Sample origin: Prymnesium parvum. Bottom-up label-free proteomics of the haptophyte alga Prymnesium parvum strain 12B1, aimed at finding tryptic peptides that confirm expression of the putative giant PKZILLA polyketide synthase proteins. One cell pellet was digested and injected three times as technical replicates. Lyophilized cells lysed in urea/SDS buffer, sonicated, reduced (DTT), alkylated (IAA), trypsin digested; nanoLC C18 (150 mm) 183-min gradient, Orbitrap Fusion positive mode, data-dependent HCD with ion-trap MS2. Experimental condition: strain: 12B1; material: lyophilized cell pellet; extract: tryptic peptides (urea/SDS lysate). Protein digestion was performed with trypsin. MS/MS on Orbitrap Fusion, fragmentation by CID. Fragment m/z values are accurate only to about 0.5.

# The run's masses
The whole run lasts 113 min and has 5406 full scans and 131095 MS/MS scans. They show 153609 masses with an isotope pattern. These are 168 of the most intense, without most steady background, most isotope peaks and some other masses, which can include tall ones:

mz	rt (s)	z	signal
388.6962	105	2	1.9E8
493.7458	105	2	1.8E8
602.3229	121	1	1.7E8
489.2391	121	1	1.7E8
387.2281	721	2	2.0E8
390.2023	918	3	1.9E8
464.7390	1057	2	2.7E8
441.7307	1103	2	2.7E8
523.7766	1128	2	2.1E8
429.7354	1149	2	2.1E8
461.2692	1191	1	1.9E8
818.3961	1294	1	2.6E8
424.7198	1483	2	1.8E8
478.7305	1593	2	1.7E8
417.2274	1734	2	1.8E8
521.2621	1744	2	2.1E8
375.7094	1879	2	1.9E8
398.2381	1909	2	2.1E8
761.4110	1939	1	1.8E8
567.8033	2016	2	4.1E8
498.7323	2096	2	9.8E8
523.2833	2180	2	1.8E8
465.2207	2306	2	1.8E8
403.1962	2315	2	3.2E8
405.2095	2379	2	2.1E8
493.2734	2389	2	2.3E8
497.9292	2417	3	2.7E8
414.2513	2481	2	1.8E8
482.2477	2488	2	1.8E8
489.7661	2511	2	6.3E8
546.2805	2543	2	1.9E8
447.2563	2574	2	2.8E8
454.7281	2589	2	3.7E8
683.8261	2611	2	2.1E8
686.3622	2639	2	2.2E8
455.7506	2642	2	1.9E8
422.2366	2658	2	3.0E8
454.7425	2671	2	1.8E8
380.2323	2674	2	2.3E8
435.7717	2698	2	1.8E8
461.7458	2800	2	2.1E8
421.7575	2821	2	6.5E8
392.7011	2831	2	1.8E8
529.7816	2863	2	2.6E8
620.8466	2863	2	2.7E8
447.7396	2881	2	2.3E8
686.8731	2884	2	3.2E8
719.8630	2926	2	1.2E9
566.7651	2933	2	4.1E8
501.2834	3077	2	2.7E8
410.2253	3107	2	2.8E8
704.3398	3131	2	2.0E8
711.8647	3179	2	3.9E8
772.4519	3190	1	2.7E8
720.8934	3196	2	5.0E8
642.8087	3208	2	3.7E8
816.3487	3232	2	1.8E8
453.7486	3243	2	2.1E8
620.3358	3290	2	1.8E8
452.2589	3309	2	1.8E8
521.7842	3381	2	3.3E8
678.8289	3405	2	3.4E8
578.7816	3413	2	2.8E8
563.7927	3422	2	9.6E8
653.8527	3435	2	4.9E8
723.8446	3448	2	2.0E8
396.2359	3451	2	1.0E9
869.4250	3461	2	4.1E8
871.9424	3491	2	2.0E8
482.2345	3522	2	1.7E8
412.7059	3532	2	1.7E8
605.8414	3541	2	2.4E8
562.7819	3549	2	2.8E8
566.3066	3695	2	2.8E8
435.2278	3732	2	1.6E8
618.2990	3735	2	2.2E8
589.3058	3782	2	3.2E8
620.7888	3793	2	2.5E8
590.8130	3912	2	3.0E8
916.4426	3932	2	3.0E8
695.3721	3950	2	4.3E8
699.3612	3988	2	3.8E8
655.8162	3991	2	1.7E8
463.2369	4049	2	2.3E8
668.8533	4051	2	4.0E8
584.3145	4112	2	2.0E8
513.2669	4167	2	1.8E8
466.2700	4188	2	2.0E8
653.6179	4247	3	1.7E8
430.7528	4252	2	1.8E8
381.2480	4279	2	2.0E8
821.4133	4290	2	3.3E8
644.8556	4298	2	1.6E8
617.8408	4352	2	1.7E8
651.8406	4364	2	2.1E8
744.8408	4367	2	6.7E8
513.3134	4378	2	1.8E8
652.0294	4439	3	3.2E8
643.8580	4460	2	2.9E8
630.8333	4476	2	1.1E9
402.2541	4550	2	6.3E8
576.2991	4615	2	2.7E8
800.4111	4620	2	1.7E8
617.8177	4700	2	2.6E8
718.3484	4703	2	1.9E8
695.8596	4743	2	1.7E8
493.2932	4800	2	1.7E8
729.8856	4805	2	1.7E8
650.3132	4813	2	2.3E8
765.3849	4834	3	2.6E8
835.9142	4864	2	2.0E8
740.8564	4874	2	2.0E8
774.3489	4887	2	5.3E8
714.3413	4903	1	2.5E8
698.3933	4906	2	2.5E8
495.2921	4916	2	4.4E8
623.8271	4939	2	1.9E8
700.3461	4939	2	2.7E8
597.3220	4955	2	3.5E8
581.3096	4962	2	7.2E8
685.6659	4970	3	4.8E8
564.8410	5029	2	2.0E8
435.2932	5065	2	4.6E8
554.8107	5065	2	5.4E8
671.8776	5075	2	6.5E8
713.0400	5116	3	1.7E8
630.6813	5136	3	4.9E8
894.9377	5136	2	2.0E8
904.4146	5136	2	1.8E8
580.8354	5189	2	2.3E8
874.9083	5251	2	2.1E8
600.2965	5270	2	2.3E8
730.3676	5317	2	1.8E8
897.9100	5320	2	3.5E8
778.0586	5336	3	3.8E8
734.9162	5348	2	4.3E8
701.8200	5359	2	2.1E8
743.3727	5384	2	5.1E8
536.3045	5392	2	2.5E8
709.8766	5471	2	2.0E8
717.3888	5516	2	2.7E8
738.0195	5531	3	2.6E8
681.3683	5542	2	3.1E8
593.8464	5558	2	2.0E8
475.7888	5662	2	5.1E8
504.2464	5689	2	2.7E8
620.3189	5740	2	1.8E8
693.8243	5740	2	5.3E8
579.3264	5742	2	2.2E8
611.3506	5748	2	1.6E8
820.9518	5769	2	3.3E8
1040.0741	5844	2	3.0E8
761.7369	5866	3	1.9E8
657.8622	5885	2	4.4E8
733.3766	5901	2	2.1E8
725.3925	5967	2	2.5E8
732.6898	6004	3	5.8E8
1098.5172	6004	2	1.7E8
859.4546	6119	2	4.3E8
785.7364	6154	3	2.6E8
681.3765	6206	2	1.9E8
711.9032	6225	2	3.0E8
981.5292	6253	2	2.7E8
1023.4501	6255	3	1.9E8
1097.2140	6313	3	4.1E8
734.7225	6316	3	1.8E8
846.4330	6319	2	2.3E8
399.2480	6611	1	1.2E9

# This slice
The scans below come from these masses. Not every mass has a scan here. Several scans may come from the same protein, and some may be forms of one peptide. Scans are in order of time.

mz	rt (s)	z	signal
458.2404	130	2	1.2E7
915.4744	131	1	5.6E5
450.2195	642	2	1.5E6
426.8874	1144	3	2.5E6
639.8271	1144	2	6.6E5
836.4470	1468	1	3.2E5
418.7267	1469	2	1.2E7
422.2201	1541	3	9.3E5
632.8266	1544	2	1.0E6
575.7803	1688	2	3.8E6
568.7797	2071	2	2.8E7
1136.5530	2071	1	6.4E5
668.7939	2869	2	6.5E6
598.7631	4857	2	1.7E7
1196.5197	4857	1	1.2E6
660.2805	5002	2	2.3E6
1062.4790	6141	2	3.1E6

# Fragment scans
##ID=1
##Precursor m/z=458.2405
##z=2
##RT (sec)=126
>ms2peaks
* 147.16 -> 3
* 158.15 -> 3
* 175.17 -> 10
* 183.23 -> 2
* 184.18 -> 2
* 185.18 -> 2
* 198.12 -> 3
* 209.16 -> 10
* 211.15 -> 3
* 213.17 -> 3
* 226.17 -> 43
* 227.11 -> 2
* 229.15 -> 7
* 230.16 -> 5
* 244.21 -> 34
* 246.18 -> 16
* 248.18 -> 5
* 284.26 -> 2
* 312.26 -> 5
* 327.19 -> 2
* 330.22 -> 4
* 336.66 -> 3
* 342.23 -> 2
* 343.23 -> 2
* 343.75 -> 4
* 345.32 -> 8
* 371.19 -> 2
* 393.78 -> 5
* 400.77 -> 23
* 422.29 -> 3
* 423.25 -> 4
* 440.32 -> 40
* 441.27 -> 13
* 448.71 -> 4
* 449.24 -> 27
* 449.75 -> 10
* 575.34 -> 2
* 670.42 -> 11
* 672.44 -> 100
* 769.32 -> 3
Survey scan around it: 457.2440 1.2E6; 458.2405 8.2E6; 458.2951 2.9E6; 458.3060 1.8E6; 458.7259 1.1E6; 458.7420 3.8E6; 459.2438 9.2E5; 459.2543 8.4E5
Shortlist:
1. DKPAEEVK (prob. 0.95)
Protein: Thioredoxin domain-containing protein (AB1Y20_016992, A0AB34IC41)
Ions assigned:
mz,ion
147.16,y1
226.17,b2-H2O
229.15,y2-NH3
244.21,b2
246.18,y2
400.77,y7(2+)
449.24,precursor-H2O(2+)
575.34,y5
670.42,b6
672.44,y6
769.32,b7

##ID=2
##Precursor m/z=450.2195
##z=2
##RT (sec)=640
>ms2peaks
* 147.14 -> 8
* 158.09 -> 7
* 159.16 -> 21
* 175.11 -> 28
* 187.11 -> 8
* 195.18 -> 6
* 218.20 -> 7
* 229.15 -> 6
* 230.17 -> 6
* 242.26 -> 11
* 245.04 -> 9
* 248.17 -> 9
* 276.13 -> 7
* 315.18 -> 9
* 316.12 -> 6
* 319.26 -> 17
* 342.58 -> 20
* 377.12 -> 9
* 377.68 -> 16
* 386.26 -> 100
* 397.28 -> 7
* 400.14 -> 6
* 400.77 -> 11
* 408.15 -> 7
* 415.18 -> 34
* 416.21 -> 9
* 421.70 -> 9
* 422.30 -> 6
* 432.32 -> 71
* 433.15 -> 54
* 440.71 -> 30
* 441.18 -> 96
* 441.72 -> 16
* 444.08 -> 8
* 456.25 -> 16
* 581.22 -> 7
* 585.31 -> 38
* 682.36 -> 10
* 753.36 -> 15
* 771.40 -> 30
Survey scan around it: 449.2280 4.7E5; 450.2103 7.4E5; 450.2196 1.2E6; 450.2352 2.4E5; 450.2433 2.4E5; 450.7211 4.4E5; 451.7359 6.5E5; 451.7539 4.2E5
Shortlist:
1. GAWEHTAK (prob. 0.99)
Protein: ABC transporter domain-containing protein (AB1Y20_017959, A0AB34JM39)
Ions assigned:
mz,ion
147.14,y1
159.16,W immonium
218.20,y2
315.18,b3
319.26,y3
386.26,y6(2+)
421.70,y7(2+)
441.18,precursor-H2O(2+)
444.08,b4
456.25,y4
581.22,b5
585.31,y5
682.36,b6
753.36,b7
771.40,y6

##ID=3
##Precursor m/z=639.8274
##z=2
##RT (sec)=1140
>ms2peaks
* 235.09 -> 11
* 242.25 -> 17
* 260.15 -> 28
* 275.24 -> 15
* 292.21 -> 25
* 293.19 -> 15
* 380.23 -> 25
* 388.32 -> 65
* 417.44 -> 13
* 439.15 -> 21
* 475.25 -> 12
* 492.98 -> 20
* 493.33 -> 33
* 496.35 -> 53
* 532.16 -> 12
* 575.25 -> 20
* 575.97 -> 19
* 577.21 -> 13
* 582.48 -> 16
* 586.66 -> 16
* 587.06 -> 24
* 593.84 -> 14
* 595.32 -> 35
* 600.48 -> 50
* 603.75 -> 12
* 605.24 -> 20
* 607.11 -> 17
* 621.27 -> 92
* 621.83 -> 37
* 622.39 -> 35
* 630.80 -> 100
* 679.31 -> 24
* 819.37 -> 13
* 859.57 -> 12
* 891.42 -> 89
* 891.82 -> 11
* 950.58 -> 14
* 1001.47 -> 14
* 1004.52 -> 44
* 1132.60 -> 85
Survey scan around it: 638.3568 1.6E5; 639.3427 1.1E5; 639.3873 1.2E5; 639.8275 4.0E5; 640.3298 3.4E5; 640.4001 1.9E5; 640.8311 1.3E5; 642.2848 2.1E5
Shortlist:
1. MSGGSMKPDLKK (prob. 0.90)
Protein: Thioredoxin domain-containing protein (AB1Y20_016992, A0AB34IC41)
Ions assigned:
mz,ion
275.24,y2
388.32,y3
582.48,y5-H2O
600.48,y5
630.80,precursor-H2O(2+)
679.31,b7
859.57,y7
891.42,b9
1004.52,b10
1132.60,b11

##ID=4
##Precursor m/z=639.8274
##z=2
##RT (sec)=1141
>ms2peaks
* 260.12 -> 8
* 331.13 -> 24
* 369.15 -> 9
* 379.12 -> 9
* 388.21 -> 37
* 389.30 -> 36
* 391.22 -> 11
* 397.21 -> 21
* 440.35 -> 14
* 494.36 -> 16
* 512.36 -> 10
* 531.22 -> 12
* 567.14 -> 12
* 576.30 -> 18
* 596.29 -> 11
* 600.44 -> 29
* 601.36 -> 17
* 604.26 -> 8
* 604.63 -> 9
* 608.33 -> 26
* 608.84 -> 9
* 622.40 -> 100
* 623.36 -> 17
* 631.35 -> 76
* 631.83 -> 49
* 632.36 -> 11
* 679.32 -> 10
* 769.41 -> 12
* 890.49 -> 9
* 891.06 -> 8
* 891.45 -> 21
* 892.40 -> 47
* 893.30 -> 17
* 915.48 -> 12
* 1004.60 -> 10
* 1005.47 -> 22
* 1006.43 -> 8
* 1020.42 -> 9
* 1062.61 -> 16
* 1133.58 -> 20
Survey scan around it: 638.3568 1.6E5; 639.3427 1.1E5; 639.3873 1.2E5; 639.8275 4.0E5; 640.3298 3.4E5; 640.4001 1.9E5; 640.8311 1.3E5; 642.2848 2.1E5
Same precursor as scan 3 and at about the same time. The peaks in common include scan 3's b7, b9, b10, y3 and y5.
Shortlist:
1. MSGGSMKPDLKK (prob. 0.90)
Protein: Thioredoxin domain-containing protein (AB1Y20_016992, A0AB34IC41)
Ions assigned:
mz,ion
388.21,y3
600.44,y5
679.32,b7
891.45,b9
1004.60,b10

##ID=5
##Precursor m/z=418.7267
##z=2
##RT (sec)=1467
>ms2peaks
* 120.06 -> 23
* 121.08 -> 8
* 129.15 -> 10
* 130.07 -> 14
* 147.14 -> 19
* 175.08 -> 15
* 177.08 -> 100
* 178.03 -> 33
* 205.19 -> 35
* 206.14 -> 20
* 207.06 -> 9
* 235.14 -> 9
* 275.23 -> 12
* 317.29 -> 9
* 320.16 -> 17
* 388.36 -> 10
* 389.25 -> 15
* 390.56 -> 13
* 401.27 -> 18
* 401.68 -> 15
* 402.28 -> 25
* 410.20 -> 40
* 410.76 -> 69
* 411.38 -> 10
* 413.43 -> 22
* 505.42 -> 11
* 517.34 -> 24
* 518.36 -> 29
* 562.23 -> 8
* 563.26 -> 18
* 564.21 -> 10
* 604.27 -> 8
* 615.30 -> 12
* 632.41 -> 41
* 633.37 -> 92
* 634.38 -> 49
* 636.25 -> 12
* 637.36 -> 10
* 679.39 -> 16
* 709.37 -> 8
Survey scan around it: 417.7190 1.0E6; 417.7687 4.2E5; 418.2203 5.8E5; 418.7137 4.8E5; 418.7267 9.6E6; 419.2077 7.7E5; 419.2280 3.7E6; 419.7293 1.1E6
Shortlist:
1. GFDELKK (prob. 0.99)
Protein: Thioredoxin domain-containing protein (AB1Y20_016992, A0AB34IC41)
Ions assigned:
mz,ion
120.06,F immonium
129.15,y1-H2O
130.07,y1-NH3
147.14,y1
177.08,a2
205.19,b2
275.23,y2
320.16,b3
388.36,y3
410.20,precursor-H2O(2+)
517.34,y4
562.23,b5
632.41,y5

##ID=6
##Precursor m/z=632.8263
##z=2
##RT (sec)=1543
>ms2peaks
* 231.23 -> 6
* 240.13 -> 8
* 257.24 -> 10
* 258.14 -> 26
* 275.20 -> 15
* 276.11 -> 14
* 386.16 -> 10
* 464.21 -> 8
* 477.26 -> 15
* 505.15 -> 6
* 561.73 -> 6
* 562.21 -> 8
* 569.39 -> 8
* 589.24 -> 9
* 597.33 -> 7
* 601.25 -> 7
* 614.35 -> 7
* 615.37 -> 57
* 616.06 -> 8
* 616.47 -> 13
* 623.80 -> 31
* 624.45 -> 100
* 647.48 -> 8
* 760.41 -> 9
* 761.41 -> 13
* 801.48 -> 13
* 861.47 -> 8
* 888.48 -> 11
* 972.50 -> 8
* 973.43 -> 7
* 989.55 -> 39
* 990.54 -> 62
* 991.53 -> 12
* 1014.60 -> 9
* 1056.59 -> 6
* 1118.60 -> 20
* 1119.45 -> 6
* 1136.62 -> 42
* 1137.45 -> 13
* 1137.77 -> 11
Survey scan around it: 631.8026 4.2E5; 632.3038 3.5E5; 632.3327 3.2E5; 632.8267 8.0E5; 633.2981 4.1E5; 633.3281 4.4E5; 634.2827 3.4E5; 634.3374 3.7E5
Shortlist:
1. KFTQENLEQK (prob. 0.99)
Protein: Thioredoxin domain-containing protein (AB1Y20_016992, A0AB34IC41)
Ions assigned:
mz,ion
257.24,y2-H2O
258.14,y2-NH3 or b2-H2O
275.20,y2
386.16,y3-H2O
477.26,a4
614.35,y5-NH3
623.80,precursor-H2O(2+)
760.41,y6
861.47,b7
888.48,y7
972.50,b8-H2O or y8-NH3
989.55,y8
990.54,b8
991.53,b8 M+1
1118.60,b9
1119.45,b9 M+1
1136.62,y9
1137.45,y9 M+1

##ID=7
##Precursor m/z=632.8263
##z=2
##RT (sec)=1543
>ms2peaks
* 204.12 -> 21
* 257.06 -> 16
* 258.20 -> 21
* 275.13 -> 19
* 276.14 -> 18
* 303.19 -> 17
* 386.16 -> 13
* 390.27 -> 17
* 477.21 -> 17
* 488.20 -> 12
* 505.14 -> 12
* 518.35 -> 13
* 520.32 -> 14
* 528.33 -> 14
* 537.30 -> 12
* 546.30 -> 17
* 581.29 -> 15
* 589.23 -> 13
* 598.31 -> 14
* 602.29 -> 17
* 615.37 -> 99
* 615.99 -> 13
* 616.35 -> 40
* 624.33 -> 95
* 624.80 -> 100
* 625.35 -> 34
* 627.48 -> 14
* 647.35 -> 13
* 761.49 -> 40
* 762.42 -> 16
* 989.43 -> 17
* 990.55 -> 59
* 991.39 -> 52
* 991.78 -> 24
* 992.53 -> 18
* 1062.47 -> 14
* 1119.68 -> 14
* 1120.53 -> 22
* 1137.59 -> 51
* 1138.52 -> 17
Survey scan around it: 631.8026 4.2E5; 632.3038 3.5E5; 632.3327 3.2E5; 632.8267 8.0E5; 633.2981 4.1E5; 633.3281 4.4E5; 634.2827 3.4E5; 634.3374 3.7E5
The same precursor as scan 6 and at about the same time. The peaks in common include that scan's b8, y2 and y8.
Shortlist:
1. KFTQENLEQK (prob. 0.90)
Protein: Thioredoxin domain-containing protein (AB1Y20_016992, A0AB34IC41)
Ions assigned:
mz,ion
257.06,y2-H2O
258.20,b2-H2O or y2-NH3
275.13,y2
386.16,y3-H2O
477.21,a4
488.20,b4-NH3
505.14,b4
624.80,precursor-NH3(2+)
989.43,y8
990.55,b8

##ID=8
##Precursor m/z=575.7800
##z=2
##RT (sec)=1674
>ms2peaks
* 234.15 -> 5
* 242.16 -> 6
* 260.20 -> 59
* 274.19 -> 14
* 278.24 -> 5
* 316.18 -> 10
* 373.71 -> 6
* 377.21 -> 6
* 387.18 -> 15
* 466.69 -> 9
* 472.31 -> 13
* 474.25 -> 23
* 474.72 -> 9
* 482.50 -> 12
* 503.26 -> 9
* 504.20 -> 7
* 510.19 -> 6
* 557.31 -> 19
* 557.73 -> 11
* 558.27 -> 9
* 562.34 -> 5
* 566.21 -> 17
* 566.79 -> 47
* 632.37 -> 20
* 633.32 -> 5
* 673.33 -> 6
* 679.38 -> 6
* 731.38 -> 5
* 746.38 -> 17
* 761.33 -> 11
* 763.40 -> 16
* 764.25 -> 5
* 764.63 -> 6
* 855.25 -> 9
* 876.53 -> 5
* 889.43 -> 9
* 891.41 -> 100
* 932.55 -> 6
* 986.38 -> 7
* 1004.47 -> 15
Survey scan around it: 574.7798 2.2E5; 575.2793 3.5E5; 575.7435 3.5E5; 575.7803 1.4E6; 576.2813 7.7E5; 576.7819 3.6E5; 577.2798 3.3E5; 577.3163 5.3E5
Relative to scan 3, the neutral mass is about 128.09 Da lighter. Recurring here: that scan's b7, b9 and b10. Shifted by that mass: scan 3's y3 to 260.20 (y2 here), y5 to 472.31 (y4 here), y7 to 731.38 (y6 here).
Shortlist:
1. MSGGSMKPDLK (prob. 0.99)
Protein: Thioredoxin domain-containing protein (AB1Y20_016992, A0AB34IC41)
Ions assigned:
mz,ion
242.16,y2-H2O
260.20,y2
466.69,y9(2+)
472.31,y4
510.19,y10(2+)
566.79,precursor-H2O(2+)
679.38,b7
731.38,y6
891.41,b9
932.55,y9
986.38,b10-H2O
1004.47,b10

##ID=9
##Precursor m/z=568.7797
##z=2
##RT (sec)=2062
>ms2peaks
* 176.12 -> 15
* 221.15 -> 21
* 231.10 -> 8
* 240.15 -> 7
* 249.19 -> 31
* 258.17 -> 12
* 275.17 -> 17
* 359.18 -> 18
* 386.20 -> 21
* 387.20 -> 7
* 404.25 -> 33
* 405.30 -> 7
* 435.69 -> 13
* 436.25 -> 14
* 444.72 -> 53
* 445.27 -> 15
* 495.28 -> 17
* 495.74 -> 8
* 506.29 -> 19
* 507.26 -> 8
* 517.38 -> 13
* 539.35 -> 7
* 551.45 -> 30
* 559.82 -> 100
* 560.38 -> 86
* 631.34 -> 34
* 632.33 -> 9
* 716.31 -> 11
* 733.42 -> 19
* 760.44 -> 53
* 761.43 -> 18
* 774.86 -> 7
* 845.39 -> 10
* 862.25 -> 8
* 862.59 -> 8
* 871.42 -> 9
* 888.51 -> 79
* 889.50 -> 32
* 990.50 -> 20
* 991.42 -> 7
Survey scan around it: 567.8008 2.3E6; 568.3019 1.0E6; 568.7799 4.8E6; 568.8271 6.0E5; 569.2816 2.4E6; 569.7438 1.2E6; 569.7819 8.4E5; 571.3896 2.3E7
Compared with scan 6, the neutral mass is about 128.09 Da lighter. Recurring here: that scan's y2, y6 and y7. Moved by the same mass: scan 6's b7 to 733.42 (b6 here), b8 to 862.59 (b7 here), b9 to 990.50 (b8 here).
Shortlist:
1. FTQENLEQK (prob. 0.99)
Protein: Thioredoxin domain-containing protein (AB1Y20_016992, A0AB34IC41)
Ions assigned:
mz,ion
221.15,a2
231.10,b2-H2O
249.19,b2
258.17,y2-NH3
275.17,y2
359.18,b3-H2O
386.20,y3-H2O
404.25,y3
405.30,y3 M+1
444.72,y7(2+)
495.28,y8(2+)
506.29,b4
507.26,b4 M+1
517.38,y4
559.82,precursor-H2O(2+)
631.34,y5
632.33,y5 M+1
716.31,b6-NH3
733.42,b6
760.44,y6
761.43,y6 M+1
845.39,b7-NH3
862.59,b7
871.42,y7-NH3
888.51,y7
889.50,y7 M+1
990.50,b8
991.42,b8 M+1

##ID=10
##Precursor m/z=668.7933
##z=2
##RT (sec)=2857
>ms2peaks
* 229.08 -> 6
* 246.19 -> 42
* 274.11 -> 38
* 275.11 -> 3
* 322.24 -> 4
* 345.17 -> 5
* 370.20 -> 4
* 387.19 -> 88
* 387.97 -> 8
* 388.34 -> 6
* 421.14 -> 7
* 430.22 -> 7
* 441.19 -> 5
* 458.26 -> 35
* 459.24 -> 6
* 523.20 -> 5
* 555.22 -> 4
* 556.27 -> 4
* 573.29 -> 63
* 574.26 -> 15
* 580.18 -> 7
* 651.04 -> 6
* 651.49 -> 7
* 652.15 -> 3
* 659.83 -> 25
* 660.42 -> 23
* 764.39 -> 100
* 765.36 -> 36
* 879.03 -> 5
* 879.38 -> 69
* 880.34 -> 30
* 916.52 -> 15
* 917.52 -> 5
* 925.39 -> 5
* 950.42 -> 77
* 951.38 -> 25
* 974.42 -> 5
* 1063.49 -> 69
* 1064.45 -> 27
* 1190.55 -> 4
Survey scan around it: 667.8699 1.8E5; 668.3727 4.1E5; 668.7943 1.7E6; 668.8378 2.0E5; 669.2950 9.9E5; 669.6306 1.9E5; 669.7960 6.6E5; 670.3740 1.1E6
Shortlist:
1. C[Carbamidomethyl]LLADPSGC[Carbamidomethyl]SEK (prob. 0.99)
Protein: Thioredoxin domain-containing protein (AB1Y20_016992, A0AB34IC41)
Ions assigned:
mz,ion
246.19,a2
274.11,b2
345.17,y3-H2O
370.20,b3-NH3
387.19,b3
430.22,a4
441.19,b4-NH3
458.26,b4
459.24,b4 M+1
523.20,y4
555.22,b5-H2O
573.29,b5
574.26,b5 M+1
580.18,y5
659.83,precursor-H2O(2+)
764.39,y7
765.36,y7 M+1
879.38,y8
880.34,y8 M+1
950.42,y9
951.38,y9 M+1
974.42,b9
1063.49,y10
1064.45,y10 M+1
1190.55,b11

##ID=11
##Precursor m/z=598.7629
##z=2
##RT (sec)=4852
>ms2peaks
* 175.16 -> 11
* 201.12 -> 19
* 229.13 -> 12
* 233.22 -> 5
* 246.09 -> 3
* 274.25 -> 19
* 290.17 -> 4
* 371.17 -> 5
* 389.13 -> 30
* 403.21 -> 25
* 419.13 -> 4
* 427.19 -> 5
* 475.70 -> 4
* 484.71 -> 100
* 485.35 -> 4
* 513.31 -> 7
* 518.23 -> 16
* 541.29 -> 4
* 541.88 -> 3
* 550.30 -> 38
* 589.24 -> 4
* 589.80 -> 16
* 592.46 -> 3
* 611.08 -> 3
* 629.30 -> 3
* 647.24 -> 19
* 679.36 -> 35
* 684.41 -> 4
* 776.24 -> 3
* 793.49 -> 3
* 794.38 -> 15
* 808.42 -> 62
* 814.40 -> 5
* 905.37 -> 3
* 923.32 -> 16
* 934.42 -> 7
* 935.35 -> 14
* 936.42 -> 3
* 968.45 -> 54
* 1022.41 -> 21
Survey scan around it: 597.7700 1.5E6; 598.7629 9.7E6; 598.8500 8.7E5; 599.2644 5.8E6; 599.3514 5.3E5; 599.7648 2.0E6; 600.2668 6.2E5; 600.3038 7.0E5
Shortlist:
1. DLC[Carbamidomethyl]EEFEVR (prob. 0.99)
Protein: Thioredoxin domain-containing protein (AB1Y20_016992, A0AB34IC41)
Ions assigned:
mz,ion
175.16,y1
201.12,a2
229.13,b2
274.25,y2
371.17,b3-H2O
389.13,b3
403.21,y3
475.70,y7-H2O(2+)
484.71,y7(2+)
518.23,b4
541.29,y8(2+)
550.30,y4
589.80,precursor-H2O(2+)
629.30,b5-H2O
647.24,b5
679.36,y5
776.24,b6-H2O
794.38,b6
808.42,y6
905.37,b7-H2O
923.32,b7
968.45,y7
1022.41,b8

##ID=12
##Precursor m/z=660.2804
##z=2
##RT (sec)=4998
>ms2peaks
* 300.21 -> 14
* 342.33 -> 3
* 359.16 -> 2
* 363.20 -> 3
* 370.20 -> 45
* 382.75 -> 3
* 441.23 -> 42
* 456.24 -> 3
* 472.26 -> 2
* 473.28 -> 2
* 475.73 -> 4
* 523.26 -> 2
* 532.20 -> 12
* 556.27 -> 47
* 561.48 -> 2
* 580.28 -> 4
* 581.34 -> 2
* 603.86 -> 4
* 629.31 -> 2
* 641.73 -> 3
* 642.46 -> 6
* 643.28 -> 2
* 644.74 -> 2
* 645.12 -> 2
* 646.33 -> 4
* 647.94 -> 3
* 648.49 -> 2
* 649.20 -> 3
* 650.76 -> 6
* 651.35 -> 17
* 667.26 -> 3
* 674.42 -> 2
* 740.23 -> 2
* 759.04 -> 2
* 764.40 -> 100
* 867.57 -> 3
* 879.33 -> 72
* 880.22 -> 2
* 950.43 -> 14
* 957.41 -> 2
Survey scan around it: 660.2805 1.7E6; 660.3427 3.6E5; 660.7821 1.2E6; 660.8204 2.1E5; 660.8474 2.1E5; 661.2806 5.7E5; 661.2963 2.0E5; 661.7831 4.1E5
Relative to scan 10, this peptide measures about 17.03 Da lighter. Shared peaks include scan 10's y4, y5, y7, y8 and y9. Moved by the same mass: scan 10's b3 to 370.20, b4 to 441.23, b5 to 556.27, b9 to 957.41.
Shortlist:
1. C[Pyro-carbamidomethyl]LLADPSGC[Carbamidomethyl]SEK (prob. 0.75)
Protein: Thioredoxin domain-containing protein (AB1Y20_016992, A0AB34IC41), if the peptide is right
Ions assigned:
mz,ion
342.33,a3
363.20,y3
370.20,b3
382.75,y7(2+)
441.23,b4
475.73,y9(2+)
523.26,y4
532.20,y10(2+)
556.27,b5
580.28,y5
649.20,y6-H2O
651.35,precursor-H2O(2+)
667.26,y6
764.40,y7
879.33,y8
880.22,y8 M+1
950.43,y9
957.41,b9

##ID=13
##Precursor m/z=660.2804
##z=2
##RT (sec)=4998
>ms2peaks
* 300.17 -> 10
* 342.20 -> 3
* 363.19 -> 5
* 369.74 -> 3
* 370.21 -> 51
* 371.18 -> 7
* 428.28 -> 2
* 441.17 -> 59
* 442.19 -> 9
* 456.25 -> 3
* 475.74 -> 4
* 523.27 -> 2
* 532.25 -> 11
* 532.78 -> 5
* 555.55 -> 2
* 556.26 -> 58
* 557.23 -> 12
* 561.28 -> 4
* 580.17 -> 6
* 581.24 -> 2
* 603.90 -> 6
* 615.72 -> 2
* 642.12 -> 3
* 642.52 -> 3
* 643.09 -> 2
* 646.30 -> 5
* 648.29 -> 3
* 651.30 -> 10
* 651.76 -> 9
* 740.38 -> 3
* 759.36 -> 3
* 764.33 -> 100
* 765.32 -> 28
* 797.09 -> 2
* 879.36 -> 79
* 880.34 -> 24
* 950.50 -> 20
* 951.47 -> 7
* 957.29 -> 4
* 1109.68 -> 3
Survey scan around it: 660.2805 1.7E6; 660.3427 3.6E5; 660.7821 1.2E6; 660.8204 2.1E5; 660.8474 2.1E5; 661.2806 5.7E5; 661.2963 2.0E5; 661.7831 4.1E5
Compared with scan 10, the neutral mass is about 17.03 Da lighter. Recurring here: that scan's y4, y5, y7, y8 and y9. Moved by the same mass: that scan's b3 to 370.21, b4 to 441.17, b5 to 556.26, b9 to 957.29.
Shortlist:
1. C[Pyro-carbamidomethyl]LLADPSGC[Carbamidomethyl]SEK (prob. 0.75)
Protein: Thioredoxin domain-containing protein (AB1Y20_016992, A0AB34IC41), if the peptide is right
Ions assigned:
mz,ion
342.20,a3
363.19,y3
370.21,b3
371.18,b3 M+1
441.17,b4
442.19,b4 M+1
475.74,y9(2+)
523.27,y4
532.25,y10(2+)
556.26,b5
557.23,b5 M+1
580.17,y5
581.24,y5 M+1
651.30,precursor-H2O(2+)
740.38,b7
764.33,y7
765.32,y7 M+1
879.36,y8
880.34,y8 M+1
950.50,y9
951.47,y9 M+1
957.29,b9

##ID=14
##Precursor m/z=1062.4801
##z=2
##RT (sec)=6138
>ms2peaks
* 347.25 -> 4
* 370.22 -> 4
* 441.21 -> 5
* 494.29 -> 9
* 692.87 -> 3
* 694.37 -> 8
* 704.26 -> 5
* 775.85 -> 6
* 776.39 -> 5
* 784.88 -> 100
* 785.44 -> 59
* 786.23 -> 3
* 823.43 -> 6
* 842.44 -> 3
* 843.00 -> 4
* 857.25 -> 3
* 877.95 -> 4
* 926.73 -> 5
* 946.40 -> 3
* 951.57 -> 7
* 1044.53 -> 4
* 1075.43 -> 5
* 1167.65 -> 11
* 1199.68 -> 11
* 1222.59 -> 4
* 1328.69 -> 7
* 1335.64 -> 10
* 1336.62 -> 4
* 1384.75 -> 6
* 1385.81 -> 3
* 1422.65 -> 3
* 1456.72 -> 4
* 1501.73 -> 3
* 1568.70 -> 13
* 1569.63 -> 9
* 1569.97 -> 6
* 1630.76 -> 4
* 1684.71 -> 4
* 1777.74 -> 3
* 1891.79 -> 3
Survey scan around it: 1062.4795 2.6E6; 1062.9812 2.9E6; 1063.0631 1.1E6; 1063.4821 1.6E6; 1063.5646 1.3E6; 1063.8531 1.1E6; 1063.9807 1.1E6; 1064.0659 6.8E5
Shortlist:
1. C[Pyro-carbamidomethyl]LLADPSGC[Carbamidomethyl]SEKEAEFLSK (prob. 0.70)
Protein: Thioredoxin domain-containing protein (AB1Y20_016992, A0AB34IC41), if the peptide is right
Ions assigned:
mz,ion
347.25,y3
370.22,b3
441.21,b4
494.29,y4
692.87,y12(2+)
694.37,y6
775.85,y14-H2O(2+)
784.88,y14(2+)
823.43,y7
842.44,y15(2+)
877.95,y16(2+)
951.57,y8
1044.53,b10
1167.65,y10
1384.75,y12
1385.81,y12 M+1
1501.73,b14
1568.70,y14
1569.63,y14 M+1
1630.76,b15
1777.74,b16

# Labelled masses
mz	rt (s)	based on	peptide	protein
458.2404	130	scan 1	DKPAEEVK	Thioredoxin domain-containing protein (A0AB34IC41)
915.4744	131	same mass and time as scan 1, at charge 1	DKPAEEVK	Thioredoxin domain-containing protein (A0AB34IC41)
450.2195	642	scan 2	GAWEHTAK	ABC transporter domain-containing protein (A0AB34JM39)
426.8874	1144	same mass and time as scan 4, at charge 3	MSGGSMKPDLKK	Thioredoxin domain-containing protein (A0AB34IC41)
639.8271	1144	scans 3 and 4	MSGGSMKPDLKK	Thioredoxin domain-containing protein (A0AB34IC41)
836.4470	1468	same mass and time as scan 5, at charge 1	GFDELKK	Thioredoxin domain-containing protein (A0AB34IC41)
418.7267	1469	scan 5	GFDELKK	Thioredoxin domain-containing protein (A0AB34IC41)
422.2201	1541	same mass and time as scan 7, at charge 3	KFTQENLEQK	Thioredoxin domain-containing protein (A0AB34IC41)
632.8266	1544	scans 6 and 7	KFTQENLEQK	Thioredoxin domain-containing protein (A0AB34IC41)
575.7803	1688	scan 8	MSGGSMKPDLK	Thioredoxin domain-containing protein (A0AB34IC41)
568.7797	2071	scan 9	FTQENLEQK	Thioredoxin domain-containing protein (A0AB34IC41)
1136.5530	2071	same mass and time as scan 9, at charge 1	FTQENLEQK	Thioredoxin domain-containing protein (A0AB34IC41)
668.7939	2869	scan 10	C[Carbamidomethyl]LLADPSGC[Carbamidomethyl]SEK	Thioredoxin domain-containing protein (A0AB34IC41)
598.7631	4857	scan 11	DLC[Carbamidomethyl]EEFEVR	Thioredoxin domain-containing protein (A0AB34IC41)
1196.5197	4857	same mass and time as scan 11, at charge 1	DLC[Carbamidomethyl]EEFEVR	Thioredoxin domain-containing protein (A0AB34IC41)
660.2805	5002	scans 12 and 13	C[Pyro-carbamidomethyl]LLADPSGC[Carbamidomethyl]SEK (uncertain)	Thioredoxin domain-containing protein (A0AB34IC41), if the peptide is right
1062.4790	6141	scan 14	C[Pyro-carbamidomethyl]LLADPSGC[Carbamidomethyl]SEKEAEFLSK (uncertain)	Thioredoxin domain-containing protein (A0AB34IC41), if the peptide is right

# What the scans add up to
- Scans 1, 3, 4, 5, 6, 7, 8, 9, 10 and 11: 8 peptides of Thioredoxin domain-containing protein (AB1Y20_016992, A0AB34IC41). These scans cover residues 31-39, 63-90, 100-107 and 116-127 of its 139 residues. Scans 12, 13 and 14 may belong here too.